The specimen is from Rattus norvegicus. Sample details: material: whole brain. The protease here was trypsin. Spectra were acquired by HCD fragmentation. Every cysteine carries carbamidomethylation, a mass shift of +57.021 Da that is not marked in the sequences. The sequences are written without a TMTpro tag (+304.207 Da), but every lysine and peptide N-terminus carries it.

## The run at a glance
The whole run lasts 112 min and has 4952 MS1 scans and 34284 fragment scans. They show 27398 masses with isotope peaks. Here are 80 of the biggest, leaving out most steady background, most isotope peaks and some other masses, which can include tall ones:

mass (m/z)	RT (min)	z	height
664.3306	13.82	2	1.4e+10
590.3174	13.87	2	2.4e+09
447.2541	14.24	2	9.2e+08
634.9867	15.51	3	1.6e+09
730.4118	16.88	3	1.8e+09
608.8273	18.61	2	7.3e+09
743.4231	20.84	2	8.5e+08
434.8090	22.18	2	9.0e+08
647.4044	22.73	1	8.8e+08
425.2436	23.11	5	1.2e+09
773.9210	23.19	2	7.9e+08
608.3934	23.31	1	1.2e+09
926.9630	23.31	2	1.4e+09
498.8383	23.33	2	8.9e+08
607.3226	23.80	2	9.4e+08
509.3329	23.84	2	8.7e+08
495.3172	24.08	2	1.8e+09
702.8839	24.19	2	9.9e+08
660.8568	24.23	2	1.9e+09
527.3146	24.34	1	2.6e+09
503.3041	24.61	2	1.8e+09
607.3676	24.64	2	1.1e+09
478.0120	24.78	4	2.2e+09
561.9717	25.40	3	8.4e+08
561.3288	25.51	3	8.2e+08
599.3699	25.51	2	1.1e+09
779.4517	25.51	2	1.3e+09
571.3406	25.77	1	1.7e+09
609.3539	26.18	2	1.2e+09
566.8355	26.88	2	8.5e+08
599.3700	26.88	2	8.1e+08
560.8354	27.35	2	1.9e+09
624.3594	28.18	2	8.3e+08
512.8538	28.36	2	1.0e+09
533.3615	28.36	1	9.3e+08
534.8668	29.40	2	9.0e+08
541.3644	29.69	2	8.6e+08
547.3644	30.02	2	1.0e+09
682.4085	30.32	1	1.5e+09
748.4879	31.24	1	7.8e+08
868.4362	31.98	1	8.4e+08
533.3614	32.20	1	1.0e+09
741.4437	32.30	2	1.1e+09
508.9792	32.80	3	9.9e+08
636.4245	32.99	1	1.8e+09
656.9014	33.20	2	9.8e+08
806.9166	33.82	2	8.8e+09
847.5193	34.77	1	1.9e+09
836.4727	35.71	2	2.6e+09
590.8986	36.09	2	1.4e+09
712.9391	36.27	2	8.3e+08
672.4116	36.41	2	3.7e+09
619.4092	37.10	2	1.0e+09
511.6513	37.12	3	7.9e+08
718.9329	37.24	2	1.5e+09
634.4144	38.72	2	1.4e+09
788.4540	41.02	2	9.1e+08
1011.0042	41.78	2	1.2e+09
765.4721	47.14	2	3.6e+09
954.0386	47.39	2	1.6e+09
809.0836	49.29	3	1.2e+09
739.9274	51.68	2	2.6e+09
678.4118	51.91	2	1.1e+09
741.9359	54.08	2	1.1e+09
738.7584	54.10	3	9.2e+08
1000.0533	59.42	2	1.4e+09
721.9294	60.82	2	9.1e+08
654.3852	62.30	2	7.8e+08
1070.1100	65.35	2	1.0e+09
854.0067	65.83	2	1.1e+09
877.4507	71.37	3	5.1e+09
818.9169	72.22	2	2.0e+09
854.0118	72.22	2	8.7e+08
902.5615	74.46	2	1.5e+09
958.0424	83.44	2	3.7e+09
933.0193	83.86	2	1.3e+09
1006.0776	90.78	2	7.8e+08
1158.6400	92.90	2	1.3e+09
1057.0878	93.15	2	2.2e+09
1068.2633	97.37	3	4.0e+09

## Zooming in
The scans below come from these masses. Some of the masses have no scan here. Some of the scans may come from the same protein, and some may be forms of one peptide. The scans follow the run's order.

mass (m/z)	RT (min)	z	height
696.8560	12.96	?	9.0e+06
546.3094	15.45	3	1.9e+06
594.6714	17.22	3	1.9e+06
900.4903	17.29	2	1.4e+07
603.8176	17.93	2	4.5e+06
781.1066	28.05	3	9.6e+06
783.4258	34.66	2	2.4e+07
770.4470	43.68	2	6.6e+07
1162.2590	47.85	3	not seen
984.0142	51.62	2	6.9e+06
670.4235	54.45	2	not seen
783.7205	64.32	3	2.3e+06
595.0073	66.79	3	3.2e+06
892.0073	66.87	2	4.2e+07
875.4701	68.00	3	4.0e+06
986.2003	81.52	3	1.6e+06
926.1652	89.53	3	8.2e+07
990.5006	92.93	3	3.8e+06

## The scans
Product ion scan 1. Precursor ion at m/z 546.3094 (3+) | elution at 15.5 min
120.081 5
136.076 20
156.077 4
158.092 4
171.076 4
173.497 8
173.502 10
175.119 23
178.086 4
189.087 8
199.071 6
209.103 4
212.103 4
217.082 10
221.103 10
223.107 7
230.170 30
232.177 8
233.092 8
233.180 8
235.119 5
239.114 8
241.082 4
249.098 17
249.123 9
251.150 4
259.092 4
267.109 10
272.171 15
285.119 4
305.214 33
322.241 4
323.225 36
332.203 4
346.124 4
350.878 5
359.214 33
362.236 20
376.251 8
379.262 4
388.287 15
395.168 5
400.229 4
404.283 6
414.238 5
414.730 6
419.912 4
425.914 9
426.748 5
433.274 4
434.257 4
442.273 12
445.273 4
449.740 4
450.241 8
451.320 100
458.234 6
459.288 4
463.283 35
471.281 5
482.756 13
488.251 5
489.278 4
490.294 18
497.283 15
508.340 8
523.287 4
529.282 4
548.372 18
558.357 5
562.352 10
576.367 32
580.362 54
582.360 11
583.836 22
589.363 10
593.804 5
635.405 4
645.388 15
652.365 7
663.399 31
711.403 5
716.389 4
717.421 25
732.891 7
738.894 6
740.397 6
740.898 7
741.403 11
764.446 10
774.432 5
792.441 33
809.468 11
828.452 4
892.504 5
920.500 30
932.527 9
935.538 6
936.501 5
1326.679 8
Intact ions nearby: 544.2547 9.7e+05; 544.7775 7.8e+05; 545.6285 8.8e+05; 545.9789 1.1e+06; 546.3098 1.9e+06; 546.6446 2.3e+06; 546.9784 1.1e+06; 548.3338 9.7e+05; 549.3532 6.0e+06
Best match: GTLSEQHEK
Conf.: 99%
Other possibilities: none close
Marked peaks: 189.09 [int. SE-CO]; 199.07 [int. SE-H2O]; 217.08 [int. SE]; 239.11 [int. HE-CO]; 249.10 [int. HE-H2O]; 267.11 [int. HE]; 305.21 [intact tag]; 359.21 [y3^2]; 362.24 [b1]; 395.17 [int. EQH]; 414.24 [y4-H2O^2]; 414.73 [y4-NH3^2]; 445.27 [b2-H2O]; 451.32 [y1]; 463.28 [b2]; 529.28 [b7^2]; 548.37 [a3]; 558.36 [b3-H2O]; 562.35 [y2-H2O]; 576.37 [b3]; 580.36 [y2]; 593.80 [b8^2]; 635.41 [a4]; 645.39 [b4-H2O]; 663.40 [b4]; 717.42 [y3]; 764.45 [a5]; 774.43 [b5-H2O]; 792.44 [b5]; 828.45 [y4-NH3]; 892.50 [a6]; 920.50 [b6]

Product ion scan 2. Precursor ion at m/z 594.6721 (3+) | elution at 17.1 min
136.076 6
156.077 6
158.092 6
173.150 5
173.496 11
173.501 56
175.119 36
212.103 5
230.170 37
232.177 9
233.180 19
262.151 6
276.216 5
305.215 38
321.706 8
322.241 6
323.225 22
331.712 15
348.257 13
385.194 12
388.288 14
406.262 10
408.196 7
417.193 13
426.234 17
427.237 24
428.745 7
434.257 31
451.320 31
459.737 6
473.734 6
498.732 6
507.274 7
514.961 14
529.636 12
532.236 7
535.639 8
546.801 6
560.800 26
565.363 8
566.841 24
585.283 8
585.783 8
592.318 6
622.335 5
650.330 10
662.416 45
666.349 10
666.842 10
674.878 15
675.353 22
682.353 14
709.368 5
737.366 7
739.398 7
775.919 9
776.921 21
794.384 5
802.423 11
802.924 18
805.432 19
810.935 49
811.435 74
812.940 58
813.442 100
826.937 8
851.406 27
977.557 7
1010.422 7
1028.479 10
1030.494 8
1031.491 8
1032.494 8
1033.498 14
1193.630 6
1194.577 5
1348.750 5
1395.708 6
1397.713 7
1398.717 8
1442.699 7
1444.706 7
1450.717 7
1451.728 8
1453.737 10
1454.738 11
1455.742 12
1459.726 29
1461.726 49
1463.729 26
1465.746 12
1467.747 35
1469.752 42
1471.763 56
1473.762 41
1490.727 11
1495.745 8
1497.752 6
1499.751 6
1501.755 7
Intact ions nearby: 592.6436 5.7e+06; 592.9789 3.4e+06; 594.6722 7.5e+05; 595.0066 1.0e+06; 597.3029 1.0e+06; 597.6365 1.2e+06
Best match: ESESGGLRPNK
Conf.: 99%
Other possibilities: none close
Marked peaks: 305.22 [intact tag]; 331.71 [y3^2]; 406.26 [a1]; 434.26 [b1]; 451.32 [y1]; 560.80 [b8^2]; 565.36 [y2]; 566.84 [y8^2]; 622.34 [a3]; 650.33 [b3]; 662.42 [y3]; 666.35 [b10^2]; 674.88 [y10^2]; 709.37 [a4]; 737.37 [b4]; 794.38 [b5]; 851.41 [b6]; 1348.75 [y10]

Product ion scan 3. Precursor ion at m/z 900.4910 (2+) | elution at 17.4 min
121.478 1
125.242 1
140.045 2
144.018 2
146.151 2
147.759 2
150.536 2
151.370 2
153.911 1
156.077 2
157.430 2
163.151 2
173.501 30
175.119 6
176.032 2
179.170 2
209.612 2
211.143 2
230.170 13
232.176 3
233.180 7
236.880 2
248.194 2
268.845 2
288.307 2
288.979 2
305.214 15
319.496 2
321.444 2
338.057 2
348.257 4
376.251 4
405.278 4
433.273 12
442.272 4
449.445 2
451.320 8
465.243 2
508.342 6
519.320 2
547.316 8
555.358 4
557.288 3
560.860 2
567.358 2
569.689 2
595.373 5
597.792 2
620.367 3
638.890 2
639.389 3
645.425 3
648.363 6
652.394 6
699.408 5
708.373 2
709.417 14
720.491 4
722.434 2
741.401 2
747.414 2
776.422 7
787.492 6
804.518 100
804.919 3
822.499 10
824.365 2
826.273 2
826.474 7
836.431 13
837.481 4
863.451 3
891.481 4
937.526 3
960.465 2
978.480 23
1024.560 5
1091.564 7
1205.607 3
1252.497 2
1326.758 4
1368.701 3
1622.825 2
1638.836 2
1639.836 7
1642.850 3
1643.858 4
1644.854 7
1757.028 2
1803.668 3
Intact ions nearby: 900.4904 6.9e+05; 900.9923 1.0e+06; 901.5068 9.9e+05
Best match: QNTQSDIGGSGK
Conf.: 99%
Other possibilities: none close
Marked peaks: 305.21 [intact tag]; 405.28 [a1]; 433.27 [b1]; 451.32 [y1]; 508.34 [y2]; 519.32 [a2]; 547.32 [b2]; 595.37 [y3]; 620.37 [a3]; 648.36 [b3]; 652.39 [y4]; 709.42 [y5]; 776.42 [b4]; 822.50 [y6]; 863.45 [b5]; 891.48 [precursor-H2O^2]; 937.53 [y7]; 960.47 [b6-H2O]; 978.48 [b6]; 1024.56 [y8]; 1091.56 [b7]; 1205.61 [b9]

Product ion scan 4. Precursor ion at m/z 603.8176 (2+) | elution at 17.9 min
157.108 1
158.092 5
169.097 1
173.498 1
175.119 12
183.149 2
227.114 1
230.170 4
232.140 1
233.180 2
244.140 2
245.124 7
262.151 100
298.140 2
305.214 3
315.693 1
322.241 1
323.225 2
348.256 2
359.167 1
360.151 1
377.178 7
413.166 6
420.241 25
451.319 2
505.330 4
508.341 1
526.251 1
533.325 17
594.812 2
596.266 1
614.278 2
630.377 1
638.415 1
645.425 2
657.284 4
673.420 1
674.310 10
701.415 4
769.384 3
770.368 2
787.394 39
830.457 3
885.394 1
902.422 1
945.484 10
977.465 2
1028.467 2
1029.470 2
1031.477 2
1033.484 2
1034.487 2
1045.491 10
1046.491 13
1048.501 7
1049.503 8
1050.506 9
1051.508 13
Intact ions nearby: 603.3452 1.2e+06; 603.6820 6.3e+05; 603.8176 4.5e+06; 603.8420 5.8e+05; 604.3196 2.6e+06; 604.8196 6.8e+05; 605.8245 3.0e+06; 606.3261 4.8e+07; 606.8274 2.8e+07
Best match: DLPAEDSR
Conf.: 99%
Other possibilities: none close
Marked peaks: 157.11 [y1-H2O]; 158.09 [y1-NH3]; 169.10 [int. PA]; 175.12 [y1]; 244.14 [y2-H2O]; 245.12 [y2-NH3]; 262.15 [y2]; 298.14 [int. PAE]; 305.21 [intact tag]; 359.17 [y3-H2O]; 360.15 [y3-NH3]; 377.18 [y3]; 413.17 [int. PAED]; 420.24 [b1]; 505.33 [a2]; 533.33 [b2]; 594.81 [precursor-H2O^2]; 630.38 [b3]; 657.28 [y6-NH3]; 673.42 [a4]; 674.31 [y6]; 701.42 [b4]; 769.38 [y7-H2O]; 770.37 [y7-NH3]; 787.39 [y7]; 830.46 [b5]; 945.48 [b6]

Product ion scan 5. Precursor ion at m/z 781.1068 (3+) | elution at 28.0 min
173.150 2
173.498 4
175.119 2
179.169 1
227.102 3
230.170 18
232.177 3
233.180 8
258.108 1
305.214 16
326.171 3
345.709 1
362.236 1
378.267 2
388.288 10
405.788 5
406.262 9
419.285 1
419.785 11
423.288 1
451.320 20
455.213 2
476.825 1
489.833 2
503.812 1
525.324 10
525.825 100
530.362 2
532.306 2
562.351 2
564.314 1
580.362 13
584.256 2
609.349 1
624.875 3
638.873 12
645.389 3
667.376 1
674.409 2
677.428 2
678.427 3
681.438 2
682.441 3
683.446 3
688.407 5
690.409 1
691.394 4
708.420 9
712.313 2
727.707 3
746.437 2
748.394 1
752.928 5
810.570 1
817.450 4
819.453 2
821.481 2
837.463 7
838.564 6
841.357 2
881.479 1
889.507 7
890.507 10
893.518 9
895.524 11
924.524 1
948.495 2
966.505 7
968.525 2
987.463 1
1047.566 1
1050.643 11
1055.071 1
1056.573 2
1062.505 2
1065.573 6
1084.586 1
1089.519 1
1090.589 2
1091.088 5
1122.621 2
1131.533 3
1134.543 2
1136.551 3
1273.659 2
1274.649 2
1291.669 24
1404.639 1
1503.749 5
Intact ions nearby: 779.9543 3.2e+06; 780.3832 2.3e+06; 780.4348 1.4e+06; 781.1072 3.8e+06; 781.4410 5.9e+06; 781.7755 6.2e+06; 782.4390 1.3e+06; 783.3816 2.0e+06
Best match: TKPDPEVEEQEK
Conf.: 99%
Other possibilities: none close
Marked peaks: 227.10 [int. PE]; 258.11 [int. EQ]; 305.21 [intact tag]; 326.17 [int. PEV]; 345.71 [y3-H2O^2]; 378.27 [a1]; 406.26 [b1]; 419.79 [b2^2]; 451.32 [y1]; 455.21 [int. PEVE]; 525.83 [b4^2]; 530.36 [int. KP]; 562.35 [y2-H2O]; 580.36 [y2]; 584.26 [int. PEVEE]; 638.87 [b6^2]; 645.39 [int. KPD]; 688.41 [b7^2]; 690.41 [y3-H2O]; 691.39 [y3-NH3]; 708.42 [y3]; 712.31 [int. PEVEEQ]; 752.93 [b8^2]; 810.57 [a2]; 817.45 [b9^2]; 819.45 [y4-H2O]; 837.46 [y4]; 838.56 [b2]; 881.48 [b10^2]; 948.50 [y5-H2O]; 966.51 [y5]; 968.53 [y11^2]; 1047.57 [y6-H2O]; 1050.64 [b4]; 1065.57 [y6]; 1273.66 [y8-H2O]; 1274.65 [y8-NH3]; 1291.67 [y8]; 1503.75 [y10]

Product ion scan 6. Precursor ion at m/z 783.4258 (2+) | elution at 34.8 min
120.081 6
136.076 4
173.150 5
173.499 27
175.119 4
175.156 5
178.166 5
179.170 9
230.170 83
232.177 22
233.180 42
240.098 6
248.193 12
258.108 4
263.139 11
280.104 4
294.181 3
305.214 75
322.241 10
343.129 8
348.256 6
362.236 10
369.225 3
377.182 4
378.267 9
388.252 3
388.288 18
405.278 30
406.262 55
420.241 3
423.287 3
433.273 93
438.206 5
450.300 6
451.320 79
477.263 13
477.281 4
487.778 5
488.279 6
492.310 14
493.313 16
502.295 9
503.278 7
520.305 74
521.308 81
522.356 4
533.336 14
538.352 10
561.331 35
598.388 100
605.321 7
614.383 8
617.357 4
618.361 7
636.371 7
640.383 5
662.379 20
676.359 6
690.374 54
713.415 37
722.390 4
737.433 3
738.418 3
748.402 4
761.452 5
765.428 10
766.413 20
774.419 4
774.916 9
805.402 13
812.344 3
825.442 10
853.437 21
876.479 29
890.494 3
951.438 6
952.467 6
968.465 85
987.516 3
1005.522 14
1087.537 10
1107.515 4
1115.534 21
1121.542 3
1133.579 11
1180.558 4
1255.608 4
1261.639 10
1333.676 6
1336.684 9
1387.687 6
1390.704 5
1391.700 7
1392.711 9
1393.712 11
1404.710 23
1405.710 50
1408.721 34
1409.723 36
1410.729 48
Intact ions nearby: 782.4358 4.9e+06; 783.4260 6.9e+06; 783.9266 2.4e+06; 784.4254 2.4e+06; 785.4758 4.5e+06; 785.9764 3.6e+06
Best match: QQEYDFK
Conf.: 99%
Other possibilities: none close
Marked peaks: 120.08 [imm F]; 136.08 [imm Y]; 305.21 [intact tag]; 405.28 [a1]; 433.27 [b1]; 451.32 [y1]; 533.34 [a2]; 561.33 [b2]; 598.39 [y2]; 662.38 [a3]; 690.37 [b3]; 713.42 [y3]; 774.42 [precursor-H2O^2]; 774.92 [precursor-NH3^2]; 825.44 [a4]; 853.44 [b4]; 876.48 [y4]; 951.44 [b5-NH3]; 968.47 [b5]; 987.52 [y5-H2O]; 1005.52 [y5]; 1087.54 [a6]; 1115.53 [b6]; 1133.58 [y6]

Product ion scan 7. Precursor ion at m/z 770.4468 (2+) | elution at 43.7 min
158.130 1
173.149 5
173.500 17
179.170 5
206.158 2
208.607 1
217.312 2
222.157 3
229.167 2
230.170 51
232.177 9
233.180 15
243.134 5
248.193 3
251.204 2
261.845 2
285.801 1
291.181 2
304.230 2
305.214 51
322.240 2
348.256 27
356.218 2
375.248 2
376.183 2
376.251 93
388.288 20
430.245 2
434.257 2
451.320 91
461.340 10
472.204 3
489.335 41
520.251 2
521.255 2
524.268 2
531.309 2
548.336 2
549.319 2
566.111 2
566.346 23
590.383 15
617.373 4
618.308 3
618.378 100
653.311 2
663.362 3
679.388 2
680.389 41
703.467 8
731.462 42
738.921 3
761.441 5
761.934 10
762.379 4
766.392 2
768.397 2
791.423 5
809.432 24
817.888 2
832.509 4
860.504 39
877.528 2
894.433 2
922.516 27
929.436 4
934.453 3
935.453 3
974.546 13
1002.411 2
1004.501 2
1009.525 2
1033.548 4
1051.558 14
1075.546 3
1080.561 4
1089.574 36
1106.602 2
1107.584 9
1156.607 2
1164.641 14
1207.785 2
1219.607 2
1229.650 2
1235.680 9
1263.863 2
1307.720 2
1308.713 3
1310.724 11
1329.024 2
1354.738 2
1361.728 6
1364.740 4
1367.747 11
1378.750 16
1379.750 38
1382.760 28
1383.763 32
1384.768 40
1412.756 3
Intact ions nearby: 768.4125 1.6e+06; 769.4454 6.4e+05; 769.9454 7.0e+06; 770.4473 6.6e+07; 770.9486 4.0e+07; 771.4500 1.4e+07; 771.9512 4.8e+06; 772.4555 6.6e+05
Best match: ALELENDK
Conf.: 99%
Other possibilities: none close
Marked peaks: 243.13 [int. LE]; 305.21 [intact tag]; 348.26 [a1]; 356.22 [int. LEL]; 376.25 [b1]; 451.32 [y1]; 461.34 [a2]; 472.20 [int. LEND]; 489.34 [b2]; 548.34 [y2-H2O]; 549.32 [y2-NH3]; 566.35 [y2]; 590.38 [a3]; 618.38 [b3]; 663.36 [y3-NH3]; 680.39 [y3]; 703.47 [a4]; 731.46 [b4]; 761.44 [precursor-H2O^2]; 761.93 [precursor-NH3^2]; 791.42 [y4-H2O]; 809.43 [y4]; 832.51 [a5]; 860.50 [b5]; 922.52 [y5]; 974.55 [b6]; 1033.55 [y6-H2O]; 1051.56 [y6]; 1089.57 [b7]; 1164.64 [y7]

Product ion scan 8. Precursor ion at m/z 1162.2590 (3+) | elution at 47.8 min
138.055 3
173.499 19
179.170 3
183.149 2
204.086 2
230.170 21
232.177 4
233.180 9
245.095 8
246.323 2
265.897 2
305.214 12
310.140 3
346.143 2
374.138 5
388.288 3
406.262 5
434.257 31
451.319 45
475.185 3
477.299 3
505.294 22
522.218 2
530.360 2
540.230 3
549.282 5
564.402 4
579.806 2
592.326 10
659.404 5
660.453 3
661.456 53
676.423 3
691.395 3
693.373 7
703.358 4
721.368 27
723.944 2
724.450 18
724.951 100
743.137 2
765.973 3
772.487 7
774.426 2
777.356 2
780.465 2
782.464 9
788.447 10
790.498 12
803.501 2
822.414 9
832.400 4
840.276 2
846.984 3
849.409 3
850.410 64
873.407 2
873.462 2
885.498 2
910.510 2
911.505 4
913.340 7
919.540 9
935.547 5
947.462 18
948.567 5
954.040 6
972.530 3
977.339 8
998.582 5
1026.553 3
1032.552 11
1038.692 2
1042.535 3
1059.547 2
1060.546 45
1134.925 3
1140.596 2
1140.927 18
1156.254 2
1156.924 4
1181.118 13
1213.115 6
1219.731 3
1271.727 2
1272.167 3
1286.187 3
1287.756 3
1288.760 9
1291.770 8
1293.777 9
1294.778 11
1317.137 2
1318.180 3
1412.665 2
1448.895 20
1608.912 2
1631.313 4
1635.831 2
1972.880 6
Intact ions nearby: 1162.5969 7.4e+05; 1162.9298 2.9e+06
Best match: EASEEPLPM[Oxidation]ETEEEDPKEEPIK
Conf.: 99%
Other possibilities: none close
Marked peaks: 245.10 [int. PM[Oxidation]]; 305.21 [intact tag]; 374.14 [int. PM[Oxidation]E]; 406.26 [a1]; 434.26 [b1]; 451.32 [y1]; 475.19 [int. PM[Oxidation]ET]; 477.30 [a2]; 505.29 [b2]; 530.36 [int. PK]; 564.40 [y2]; 592.33 [b3]; 659.40 [int. PKE]; 661.46 [y3]; 676.42 [y6^2]; 691.40 [int. KEE]; 693.37 [a4]; 703.36 [b4-H2O]; 721.37 [b4]; 724.95 [y7^2]; 772.49 [y4-H2O]; 774.43 [int. EDPK]; 782.46 [y8^2]; 788.45 [int. PKEE]; 790.50 [y4]; 822.41 [a5]; 832.40 [b5-H2O]; 846.98 [y9^2]; 850.41 [b5]; 885.50 [int. PKEEP]; 911.51 [y10^2]; 919.54 [y5]; 947.46 [b6]; 998.58 [int. PKEEPI]; 1026.55 [y12^2]; 1032.55 [a7]; 1042.54 [b7-H2O]; 1060.55 [b7]; 1140.93 [precursor-CH4SO^3]; 1156.25 [precursor-H2O^3]; 1181.12 [y15-CH4SO^2]; 1213.12 [y15^2]; 1286.19 [y17-CH4SO^2]; 1318.18 [y17^2]; 1412.67 [b19^2]; 1448.90 [y7]; 1972.88 [b15-CH4SO]

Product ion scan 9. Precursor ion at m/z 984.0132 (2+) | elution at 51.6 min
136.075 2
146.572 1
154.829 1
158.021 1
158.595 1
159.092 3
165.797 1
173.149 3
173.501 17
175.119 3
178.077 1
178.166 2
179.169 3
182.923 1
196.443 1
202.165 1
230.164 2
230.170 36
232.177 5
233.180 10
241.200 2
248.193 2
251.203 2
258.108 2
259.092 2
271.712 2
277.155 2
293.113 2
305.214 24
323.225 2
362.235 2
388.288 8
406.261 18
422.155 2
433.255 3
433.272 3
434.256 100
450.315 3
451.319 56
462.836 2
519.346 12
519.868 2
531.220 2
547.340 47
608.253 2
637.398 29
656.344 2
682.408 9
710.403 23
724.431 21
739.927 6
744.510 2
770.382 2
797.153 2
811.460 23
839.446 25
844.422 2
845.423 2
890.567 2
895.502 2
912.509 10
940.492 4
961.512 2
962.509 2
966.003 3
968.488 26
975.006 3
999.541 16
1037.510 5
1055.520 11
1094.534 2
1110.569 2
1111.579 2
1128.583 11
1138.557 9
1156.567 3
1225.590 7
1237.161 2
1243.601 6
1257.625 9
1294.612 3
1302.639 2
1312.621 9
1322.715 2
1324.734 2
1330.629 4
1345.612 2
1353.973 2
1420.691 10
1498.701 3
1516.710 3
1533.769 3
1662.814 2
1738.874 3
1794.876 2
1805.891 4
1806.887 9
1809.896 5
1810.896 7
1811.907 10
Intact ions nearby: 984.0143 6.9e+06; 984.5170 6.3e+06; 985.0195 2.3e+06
Best match: EIYEESTSSWK
Conf.: 99%
Other possibilities: none close
Marked peaks: 136.08 [imm Y]; 159.09 [imm W]; 259.09 [int. EE]; 277.16 [int. IY]; 293.11 [int. YE]; 305.21 [intact tag]; 406.26 [a1]; 422.16 [int. YEE]; 434.26 [b1]; 451.32 [y1]; 519.35 [a2]; 547.34 [b2]; 637.40 [y2]; 682.41 [a3]; 710.40 [b3]; 724.43 [y3]; 811.46 [y4]; 839.45 [b4]; 912.51 [y5]; 940.49 [a5]; 968.49 [b5]; 975.01 [precursor-H2O^2]; 999.54 [y6]; 1037.51 [b6-H2O]; 1055.52 [b6]; 1110.57 [y7-H2O]; 1111.58 [y7-H2O isotope]; 1128.58 [y7]; 1138.56 [b7-H2O]; 1156.57 [b7]; 1225.59 [b8-H2O]; 1243.60 [b8]; 1257.63 [y8]; 1302.64 [a9]; 1312.62 [b9-H2O]; 1330.63 [b9]; 1420.69 [y9]; 1498.70 [b10-H2O]; 1516.71 [b10]; 1533.77 [y10]

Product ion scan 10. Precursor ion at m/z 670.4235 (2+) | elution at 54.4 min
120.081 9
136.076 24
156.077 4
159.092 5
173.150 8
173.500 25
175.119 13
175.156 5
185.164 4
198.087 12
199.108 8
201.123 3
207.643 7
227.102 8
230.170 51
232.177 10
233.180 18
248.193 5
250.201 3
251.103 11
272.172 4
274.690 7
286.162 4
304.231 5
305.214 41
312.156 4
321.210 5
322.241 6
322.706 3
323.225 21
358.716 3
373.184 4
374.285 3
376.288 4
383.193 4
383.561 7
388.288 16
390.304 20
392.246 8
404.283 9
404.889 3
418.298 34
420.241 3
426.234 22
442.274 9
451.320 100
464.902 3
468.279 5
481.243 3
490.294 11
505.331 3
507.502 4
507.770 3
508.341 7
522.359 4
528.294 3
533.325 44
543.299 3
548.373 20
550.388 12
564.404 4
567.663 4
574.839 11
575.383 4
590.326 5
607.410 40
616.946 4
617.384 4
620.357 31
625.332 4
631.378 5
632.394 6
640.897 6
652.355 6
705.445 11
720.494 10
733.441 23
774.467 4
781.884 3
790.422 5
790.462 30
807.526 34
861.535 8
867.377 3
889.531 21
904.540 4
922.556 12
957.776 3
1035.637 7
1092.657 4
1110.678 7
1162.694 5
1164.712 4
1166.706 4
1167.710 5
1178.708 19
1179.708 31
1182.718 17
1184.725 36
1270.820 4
Best match: LDSLGVK
Conf.: 99%
Other possibilities: none close
Marked peaks: 305.21 [intact tag]; 390.30 [a1]; 418.30 [b1]; 451.32 [y1]; 505.33 [a2]; 533.33 [b2]; 550.39 [y2]; 607.41 [y3]; 620.36 [b3]; 705.45 [a4]; 720.49 [y4]; 733.44 [b4]; 790.46 [b5]; 807.53 [y5]; 861.54 [a6]; 889.53 [b6]; 904.54 [y6-H2O]; 922.56 [y6]

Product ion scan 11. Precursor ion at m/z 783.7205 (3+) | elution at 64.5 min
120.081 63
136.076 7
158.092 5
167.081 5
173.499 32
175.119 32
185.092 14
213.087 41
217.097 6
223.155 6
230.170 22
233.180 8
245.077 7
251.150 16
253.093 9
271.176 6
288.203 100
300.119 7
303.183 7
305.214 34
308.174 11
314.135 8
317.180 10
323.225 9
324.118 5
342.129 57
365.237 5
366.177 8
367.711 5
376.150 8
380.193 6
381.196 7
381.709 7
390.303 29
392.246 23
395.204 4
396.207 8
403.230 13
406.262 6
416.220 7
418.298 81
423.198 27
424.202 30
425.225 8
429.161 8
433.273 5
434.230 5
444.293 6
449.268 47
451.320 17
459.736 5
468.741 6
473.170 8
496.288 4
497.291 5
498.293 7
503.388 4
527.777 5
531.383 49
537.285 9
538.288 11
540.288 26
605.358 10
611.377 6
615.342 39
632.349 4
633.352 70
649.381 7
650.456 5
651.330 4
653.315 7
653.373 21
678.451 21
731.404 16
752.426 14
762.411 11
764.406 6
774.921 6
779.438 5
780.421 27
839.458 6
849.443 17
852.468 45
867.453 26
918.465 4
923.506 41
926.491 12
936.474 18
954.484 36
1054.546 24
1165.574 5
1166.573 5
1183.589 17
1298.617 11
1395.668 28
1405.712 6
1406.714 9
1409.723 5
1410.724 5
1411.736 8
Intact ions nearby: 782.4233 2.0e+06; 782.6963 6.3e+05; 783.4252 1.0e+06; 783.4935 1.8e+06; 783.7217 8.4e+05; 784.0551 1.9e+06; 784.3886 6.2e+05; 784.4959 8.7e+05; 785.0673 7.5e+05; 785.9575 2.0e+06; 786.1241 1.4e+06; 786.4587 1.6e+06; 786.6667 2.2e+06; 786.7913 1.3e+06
Best match: SGPSFSSPDEMAAQLHDLR
Conf.: 99%
Other possibilities: none close
Marked peaks: 120.08 [imm F]; 158.09 [y1-NH3]; 167.08 [int. PS-H2O]; 175.12 [y1]; 185.09 [int. PS]; 213.09 [int. PD]; 223.16 [int. LH-CO]; 245.08 [int. DE]; 251.15 [int. LH]; 253.09 [int. HD]; 271.18 [y2-NH3]; 288.20 [y2]; 300.12 [int. SPD]; 305.21 [intact tag]; 324.12 [int. PDE-H2O]; 342.13 [int. PDE]; 366.18 [int. LHD]; 392.25 [b1]; 403.23 [y3]; 429.16 [int. SPDE]; 449.27 [b2]; 473.17 [int. PDEM]; 527.78 [y9^2]; 540.29 [y4]; 605.36 [a4]; 615.34 [b4-H2O]; 633.35 [b4]; 653.37 [y5]; 752.43 [a5]; 762.41 [b5-H2O]; 764.41 [y6-NH3]; 780.42 [b5]; 839.46 [a6]; 849.44 [b6-H2O]; 852.47 [y7]; 867.45 [b6]; 923.51 [y8]; 926.49 [a7]; 936.47 [b7-H2O]; 954.48 [b7]; 1054.55 [y9]; 1165.57 [y10-H2O]; 1166.57 [b9]; 1183.59 [y10]; 1298.62 [y11]; 1395.67 [y12]

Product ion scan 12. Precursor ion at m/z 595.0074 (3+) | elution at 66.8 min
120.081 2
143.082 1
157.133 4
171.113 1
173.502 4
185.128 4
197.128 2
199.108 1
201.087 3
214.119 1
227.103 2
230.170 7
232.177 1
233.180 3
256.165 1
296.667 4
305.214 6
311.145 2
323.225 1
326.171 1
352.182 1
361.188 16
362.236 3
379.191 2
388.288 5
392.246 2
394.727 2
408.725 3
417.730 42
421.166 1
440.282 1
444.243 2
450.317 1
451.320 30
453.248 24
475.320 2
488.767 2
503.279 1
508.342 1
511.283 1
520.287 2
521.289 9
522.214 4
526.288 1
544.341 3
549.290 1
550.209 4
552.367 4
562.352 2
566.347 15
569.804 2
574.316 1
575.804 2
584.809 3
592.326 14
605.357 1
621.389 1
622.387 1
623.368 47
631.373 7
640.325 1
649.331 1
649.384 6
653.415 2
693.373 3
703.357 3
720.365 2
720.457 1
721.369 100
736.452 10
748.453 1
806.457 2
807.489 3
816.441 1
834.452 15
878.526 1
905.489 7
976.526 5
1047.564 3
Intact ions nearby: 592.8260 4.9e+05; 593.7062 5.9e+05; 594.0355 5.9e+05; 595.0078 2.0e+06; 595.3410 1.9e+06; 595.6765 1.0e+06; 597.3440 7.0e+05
Best match: SEAELAAALGDK
Conf.: 99%
Other possibilities: none close
Marked peaks: 143.08 [int. AA]; 157.13 [int. LA-CO]; 171.11 [int. LG]; 185.13 [int. LA]; 201.09 [int. EA]; 214.12 [int. AAA]; 256.17 [int. LAA]; 305.21 [intact tag]; 392.25 [b1]; 451.32 [y1]; 503.28 [b2-H2O]; 521.29 [b2]; 566.35 [y2]; 574.32 [b3-H2O]; 592.33 [b3]; 605.36 [y3-H2O]; 623.37 [y3]; 693.37 [a4]; 703.36 [b4-H2O]; 721.37 [b4]; 736.45 [y4]; 806.46 [a5]; 807.49 [y5]; 816.44 [b5-H2O]; 834.45 [b5]; 878.53 [y6]; 905.49 [b6]; 976.53 [b7]; 1047.56 [b8]

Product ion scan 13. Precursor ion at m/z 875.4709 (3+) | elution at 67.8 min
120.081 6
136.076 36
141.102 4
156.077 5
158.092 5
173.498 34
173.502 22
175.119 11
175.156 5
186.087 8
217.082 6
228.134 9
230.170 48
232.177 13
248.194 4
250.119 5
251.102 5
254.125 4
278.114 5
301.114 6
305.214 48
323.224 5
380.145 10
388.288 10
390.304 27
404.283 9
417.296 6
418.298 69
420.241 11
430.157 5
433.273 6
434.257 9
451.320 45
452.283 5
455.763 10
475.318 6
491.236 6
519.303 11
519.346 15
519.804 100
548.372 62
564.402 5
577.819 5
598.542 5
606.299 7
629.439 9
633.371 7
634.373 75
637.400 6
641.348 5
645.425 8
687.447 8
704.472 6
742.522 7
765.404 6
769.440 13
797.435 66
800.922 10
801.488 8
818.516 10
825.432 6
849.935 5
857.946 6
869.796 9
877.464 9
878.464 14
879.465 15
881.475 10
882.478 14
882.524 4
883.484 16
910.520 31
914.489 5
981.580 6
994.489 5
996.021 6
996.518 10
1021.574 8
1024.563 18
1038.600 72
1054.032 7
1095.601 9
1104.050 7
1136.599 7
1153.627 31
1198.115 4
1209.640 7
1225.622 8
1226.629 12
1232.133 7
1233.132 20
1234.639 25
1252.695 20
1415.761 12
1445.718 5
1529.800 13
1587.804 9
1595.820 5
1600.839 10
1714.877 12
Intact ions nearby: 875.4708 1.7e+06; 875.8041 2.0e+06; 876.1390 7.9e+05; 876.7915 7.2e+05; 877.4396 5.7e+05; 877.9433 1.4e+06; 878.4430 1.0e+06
Best match: LTDYINANYVDGYNRPK
Conf.: 99%
Other possibilities: none close
Marked peaks: 136.08 [imm Y]; 158.09 [int. NA-CO]; 186.09 [int. NA]; 217.08 [int. TD]; 228.13 [int. IN]; 250.12 [int. NY-CO]; 278.11 [int. NY]; 305.21 [intact tag]; 380.15 [int. TDY]; 390.30 [a1]; 418.30 [b1]; 451.32 [y1]; 491.24 [int. GYNR]; 519.35 [b2]; 519.80 [y6^2]; 548.37 [y2]; 634.37 [b3]; 687.45 [y3-NH3]; 704.47 [y3]; 765.40 [y10^2]; 769.44 [a4]; 797.44 [b4]; 800.92 [y11^2]; 801.49 [y4-NH3]; 818.52 [y4]; 857.95 [y12^2]; 869.80 [precursor-NH3^3]; 882.52 [a5]; 910.52 [b5]; 914.49 [y13^2]; 981.58 [y5]; 996.02 [y14^2]; 996.52 [y14^2 isotope]; 1021.57 [y6-NH3]; 1024.56 [b6]; 1038.60 [y6]; 1095.60 [b7]; 1104.05 [y16^2]; 1136.60 [y7-NH3]; 1153.63 [y7]; 1209.64 [b8]; 1252.70 [y8]; 1415.76 [y9]; 1529.80 [y10]; 1600.84 [y11]; 1714.88 [y12]

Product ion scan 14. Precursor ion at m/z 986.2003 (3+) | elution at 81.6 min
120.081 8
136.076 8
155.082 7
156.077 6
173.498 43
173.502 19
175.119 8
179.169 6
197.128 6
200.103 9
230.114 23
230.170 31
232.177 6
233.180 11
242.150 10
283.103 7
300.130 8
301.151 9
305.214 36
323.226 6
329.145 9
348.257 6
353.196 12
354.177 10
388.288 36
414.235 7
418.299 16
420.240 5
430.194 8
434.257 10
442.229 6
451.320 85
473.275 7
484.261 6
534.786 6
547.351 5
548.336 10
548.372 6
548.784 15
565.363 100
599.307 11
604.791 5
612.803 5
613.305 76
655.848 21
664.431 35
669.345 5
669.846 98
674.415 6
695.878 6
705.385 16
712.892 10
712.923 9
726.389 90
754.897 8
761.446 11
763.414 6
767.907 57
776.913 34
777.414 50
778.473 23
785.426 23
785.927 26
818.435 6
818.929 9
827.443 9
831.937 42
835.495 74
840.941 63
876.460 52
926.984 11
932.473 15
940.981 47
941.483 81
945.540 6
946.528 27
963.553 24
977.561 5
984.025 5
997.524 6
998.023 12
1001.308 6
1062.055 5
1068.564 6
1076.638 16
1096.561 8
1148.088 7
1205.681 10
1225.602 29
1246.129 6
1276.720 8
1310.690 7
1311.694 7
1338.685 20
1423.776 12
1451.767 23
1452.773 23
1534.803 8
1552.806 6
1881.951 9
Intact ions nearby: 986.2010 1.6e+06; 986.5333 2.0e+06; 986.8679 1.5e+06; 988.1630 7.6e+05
Best match: ERDVYEELLTQAEIQGNVNK
Conf.: 99%
Other possibilities: none close
Marked peaks: 136.08 [imm Y]; 200.10 [int. QA]; 230.11 [int. TQ]; 242.15 [int. IQ]; 300.13 [int. QGN]; 301.15 [int. TQA]; 305.21 [intact tag]; 329.15 [int. QAE]; 353.20 [b3^2]; 414.24 [int. LTQA]; 430.19 [int. TQAE]; 434.26 [b1]; 442.23 [int. QAEI]; 451.32 [y1]; 484.26 [b5^2]; 547.35 [y2-H2O]; 548.34 [y2-NH3]; 548.78 [b6^2]; 565.36 [y2]; 604.79 [b7-NH3^2]; 613.31 [b7^2]; 664.43 [y3]; 669.85 [b8^2]; 705.39 [b3]; 726.39 [b9^2]; 761.45 [y4-NH3]; 767.91 [b10-H2O^2]; 776.91 [b10^2]; 777.41 [b10^2 isotope]; 778.47 [y4]; 831.94 [b11-H2O^2]; 835.50 [y5]; 840.94 [b11^2]; 876.46 [b12^2]; 932.47 [b13-NH3^2]; 940.98 [b13^2]; 941.48 [b13^2 isotope]; 946.53 [y6-NH3]; 963.55 [y6]; 997.52 [b14^2]; 998.02 [b14^2 isotope]; 1068.56 [y16-NH3^2]; 1076.64 [y7]; 1096.56 [b6]; 1205.68 [y8]; 1225.60 [b7]; 1276.72 [y9]; 1310.69 [a8]; 1311.69 [a8 isotope]; 1338.69 [b8]; 1423.78 [a9]; 1451.77 [b9]; 1452.77 [b9 isotope]; 1534.80 [b10-H2O]; 1552.81 [b10]

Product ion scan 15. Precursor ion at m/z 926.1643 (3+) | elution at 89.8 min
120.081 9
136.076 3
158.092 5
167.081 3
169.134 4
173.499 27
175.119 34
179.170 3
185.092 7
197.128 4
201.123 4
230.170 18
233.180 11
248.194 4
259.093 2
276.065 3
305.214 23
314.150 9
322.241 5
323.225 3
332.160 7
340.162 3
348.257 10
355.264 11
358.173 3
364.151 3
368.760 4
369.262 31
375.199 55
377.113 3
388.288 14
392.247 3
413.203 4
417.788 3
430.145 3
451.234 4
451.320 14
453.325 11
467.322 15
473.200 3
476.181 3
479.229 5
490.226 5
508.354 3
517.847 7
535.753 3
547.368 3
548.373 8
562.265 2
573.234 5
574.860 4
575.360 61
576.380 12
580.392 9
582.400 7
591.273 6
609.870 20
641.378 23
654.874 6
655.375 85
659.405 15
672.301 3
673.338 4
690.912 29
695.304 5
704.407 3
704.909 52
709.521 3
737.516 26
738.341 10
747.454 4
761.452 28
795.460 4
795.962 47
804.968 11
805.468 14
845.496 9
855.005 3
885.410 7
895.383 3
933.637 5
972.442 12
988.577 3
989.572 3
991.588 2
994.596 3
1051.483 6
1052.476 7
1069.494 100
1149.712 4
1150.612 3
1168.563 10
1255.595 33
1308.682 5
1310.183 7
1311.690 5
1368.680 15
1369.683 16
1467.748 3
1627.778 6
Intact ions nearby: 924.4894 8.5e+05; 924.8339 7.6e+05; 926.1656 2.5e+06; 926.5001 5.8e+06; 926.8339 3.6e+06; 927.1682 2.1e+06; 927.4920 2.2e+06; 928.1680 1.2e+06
Best match: KPVTDCVISVPSFFTDAER
Conf.: 99%
Other possibilities: none close
Marked peaks: 120.08 [imm F]; 158.09 [y1-NH3]; 167.08 [int. PS-H2O]; 169.13 [int. PV-CO]; 175.12 [y1]; 185.09 [int. PS]; 197.13 [int. PV]; 201.12 [int. VT]; 276.07 [int. DC]; 305.21 [intact tag]; 314.15 [int. PSF-H2O]; 332.16 [int. PSF]; 358.17 [y3-NH3]; 364.15 [int. FTD]; 369.26 [b1^2]; 375.20 [y3]; 377.11 [int. TDC]; 413.20 [int. PVTD]; 417.79 [b2^2]; 467.32 [b3^2]; 473.20 [y4-NH3]; 476.18 [int. VTDC]; 479.23 [int. PSFF]; 490.23 [y4]; 517.85 [b4^2]; 573.23 [int. PVTDC]; 575.36 [b5^2]; 591.27 [y5]; 655.38 [b6^2]; 672.30 [int. PVTDCV]; 695.30 [int. PSFFTD]; 704.91 [b7^2]; 709.52 [a1]; 737.52 [b1]; 738.34 [y6]; 761.45 [b8^2]; 795.96 [b9-H2O^2]; 804.97 [b9^2]; 805.47 [b9^2 isotope]; 845.50 [b10-H2O^2]; 885.41 [y7]; 933.64 [b3]; 972.44 [y8]; 1051.48 [y9-H2O]; 1052.48 [y9-NH3]; 1069.49 [y9]; 1149.71 [b5]; 1168.56 [y10]; 1255.60 [y11]; 1368.68 [y12]; 1369.68 [y12 isotope]; 1467.75 [y13]; 1627.78 [y14]

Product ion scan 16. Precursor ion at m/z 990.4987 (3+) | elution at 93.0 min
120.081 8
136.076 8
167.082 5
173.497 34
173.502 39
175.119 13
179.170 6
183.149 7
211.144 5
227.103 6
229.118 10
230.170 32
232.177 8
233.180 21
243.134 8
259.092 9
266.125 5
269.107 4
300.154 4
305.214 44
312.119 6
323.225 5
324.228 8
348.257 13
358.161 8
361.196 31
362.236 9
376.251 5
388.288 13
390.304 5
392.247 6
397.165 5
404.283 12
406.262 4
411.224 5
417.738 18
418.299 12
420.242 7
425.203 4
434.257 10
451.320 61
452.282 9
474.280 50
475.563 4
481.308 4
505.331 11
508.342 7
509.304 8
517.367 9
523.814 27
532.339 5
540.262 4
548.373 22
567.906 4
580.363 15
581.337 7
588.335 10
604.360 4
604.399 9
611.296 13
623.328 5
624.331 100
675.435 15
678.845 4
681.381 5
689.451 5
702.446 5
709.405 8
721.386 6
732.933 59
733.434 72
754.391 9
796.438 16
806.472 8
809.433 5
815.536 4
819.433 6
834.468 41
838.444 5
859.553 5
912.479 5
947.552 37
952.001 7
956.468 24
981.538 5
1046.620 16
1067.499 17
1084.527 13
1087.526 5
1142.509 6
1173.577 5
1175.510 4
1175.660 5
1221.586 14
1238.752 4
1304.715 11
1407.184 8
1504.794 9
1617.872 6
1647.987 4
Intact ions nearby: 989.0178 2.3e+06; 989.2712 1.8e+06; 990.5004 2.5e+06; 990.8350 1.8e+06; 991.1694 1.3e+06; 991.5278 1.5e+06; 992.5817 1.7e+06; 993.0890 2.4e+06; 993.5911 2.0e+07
Best match: GFDPLLVEEALEMHQCSEEK
Conf.: 99%
Other possibilities: none close
Marked peaks: 120.08 [imm F]; 305.21 [intact tag]; 324.23 [int. PLL]; 358.16 [int. VEE]; 362.24 [b1]; 397.17 [int. MHQ]; 451.32 [y1]; 481.31 [a2]; 509.30 [b2]; 580.36 [y2]; 611.30 [y7^2]; 624.33 [b3]; 681.38 [int. PLLVEE]; 709.41 [y3]; 721.39 [b4]; 796.44 [y4]; 806.47 [a5]; 834.47 [b5]; 947.55 [b6]; 956.47 [y5]; 1046.62 [b7]; 1067.50 [y6-NH3]; 1084.53 [y6]; 1087.53 [b16^2]; 1173.58 [y17^2]; 1175.66 [b8]; 1221.59 [y7]; 1304.72 [b9]; 1617.87 [b12]

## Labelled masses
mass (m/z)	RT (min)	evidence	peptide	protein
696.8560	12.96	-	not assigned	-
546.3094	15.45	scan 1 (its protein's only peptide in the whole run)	GTLSEQHEK	Bicd2 (rests on one peptide)
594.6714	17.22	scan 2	ESESGGLRPNK	Med8
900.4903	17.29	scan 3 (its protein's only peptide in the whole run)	QNTQSDIGGSGK	Sipa1l1 (rests on one peptide)
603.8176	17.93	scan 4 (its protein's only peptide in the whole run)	DLPAEDSR	Rtn4rl2 (rests on one peptide)
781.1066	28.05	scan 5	TKPDPEVEEQEK	Med8
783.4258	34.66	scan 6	QQEYDFK	Lmnb2
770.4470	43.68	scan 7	ALELENDK	Lmnb2
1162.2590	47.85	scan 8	EASEEPLPM[Oxidation]ETEEEDPKEEPIK	Tcerg1
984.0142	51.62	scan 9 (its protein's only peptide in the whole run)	EIYEESTSSWK	Mocs2 (rests on one peptide)
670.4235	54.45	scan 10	LDSLGVK	Sacs
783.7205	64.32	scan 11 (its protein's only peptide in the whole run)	SGPSFSSPDEMAAQLHDLR	Rnf112 (rests on one peptide)
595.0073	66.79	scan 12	SEAELAAALGDK	Lmnb2
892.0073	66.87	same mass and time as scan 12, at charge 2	SEAELAAALGDK	Lmnb2
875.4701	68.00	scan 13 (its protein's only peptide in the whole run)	LTDYINANYVDGYNRPK	Ptprz1 (rests on one peptide)
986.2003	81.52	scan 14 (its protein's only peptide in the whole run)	ERDVYEELLTQAEIQGNVNK	Iqgap1 (rests on one peptide)
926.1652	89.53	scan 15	KPVTDCVISVPSFFTDAER	Hsph1
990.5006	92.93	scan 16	GFDPLLVEEALEMHQCSEEK	Ubap1

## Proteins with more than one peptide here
- Scans 2 and 5: 2 peptides of Mediator of RNA polymerase II transcription subunit 8 (Med8, A0A8I6AU03). These scans cover residues 111-122 and 160-170 of its 361 residues.
- Scans 6, 7 and 12: 3 peptides of Lamin B2 (Lmnb2, A0A8I5ZMS1). These scans cover residues 62-69, 155-166 and 245-251 of its 585 residues.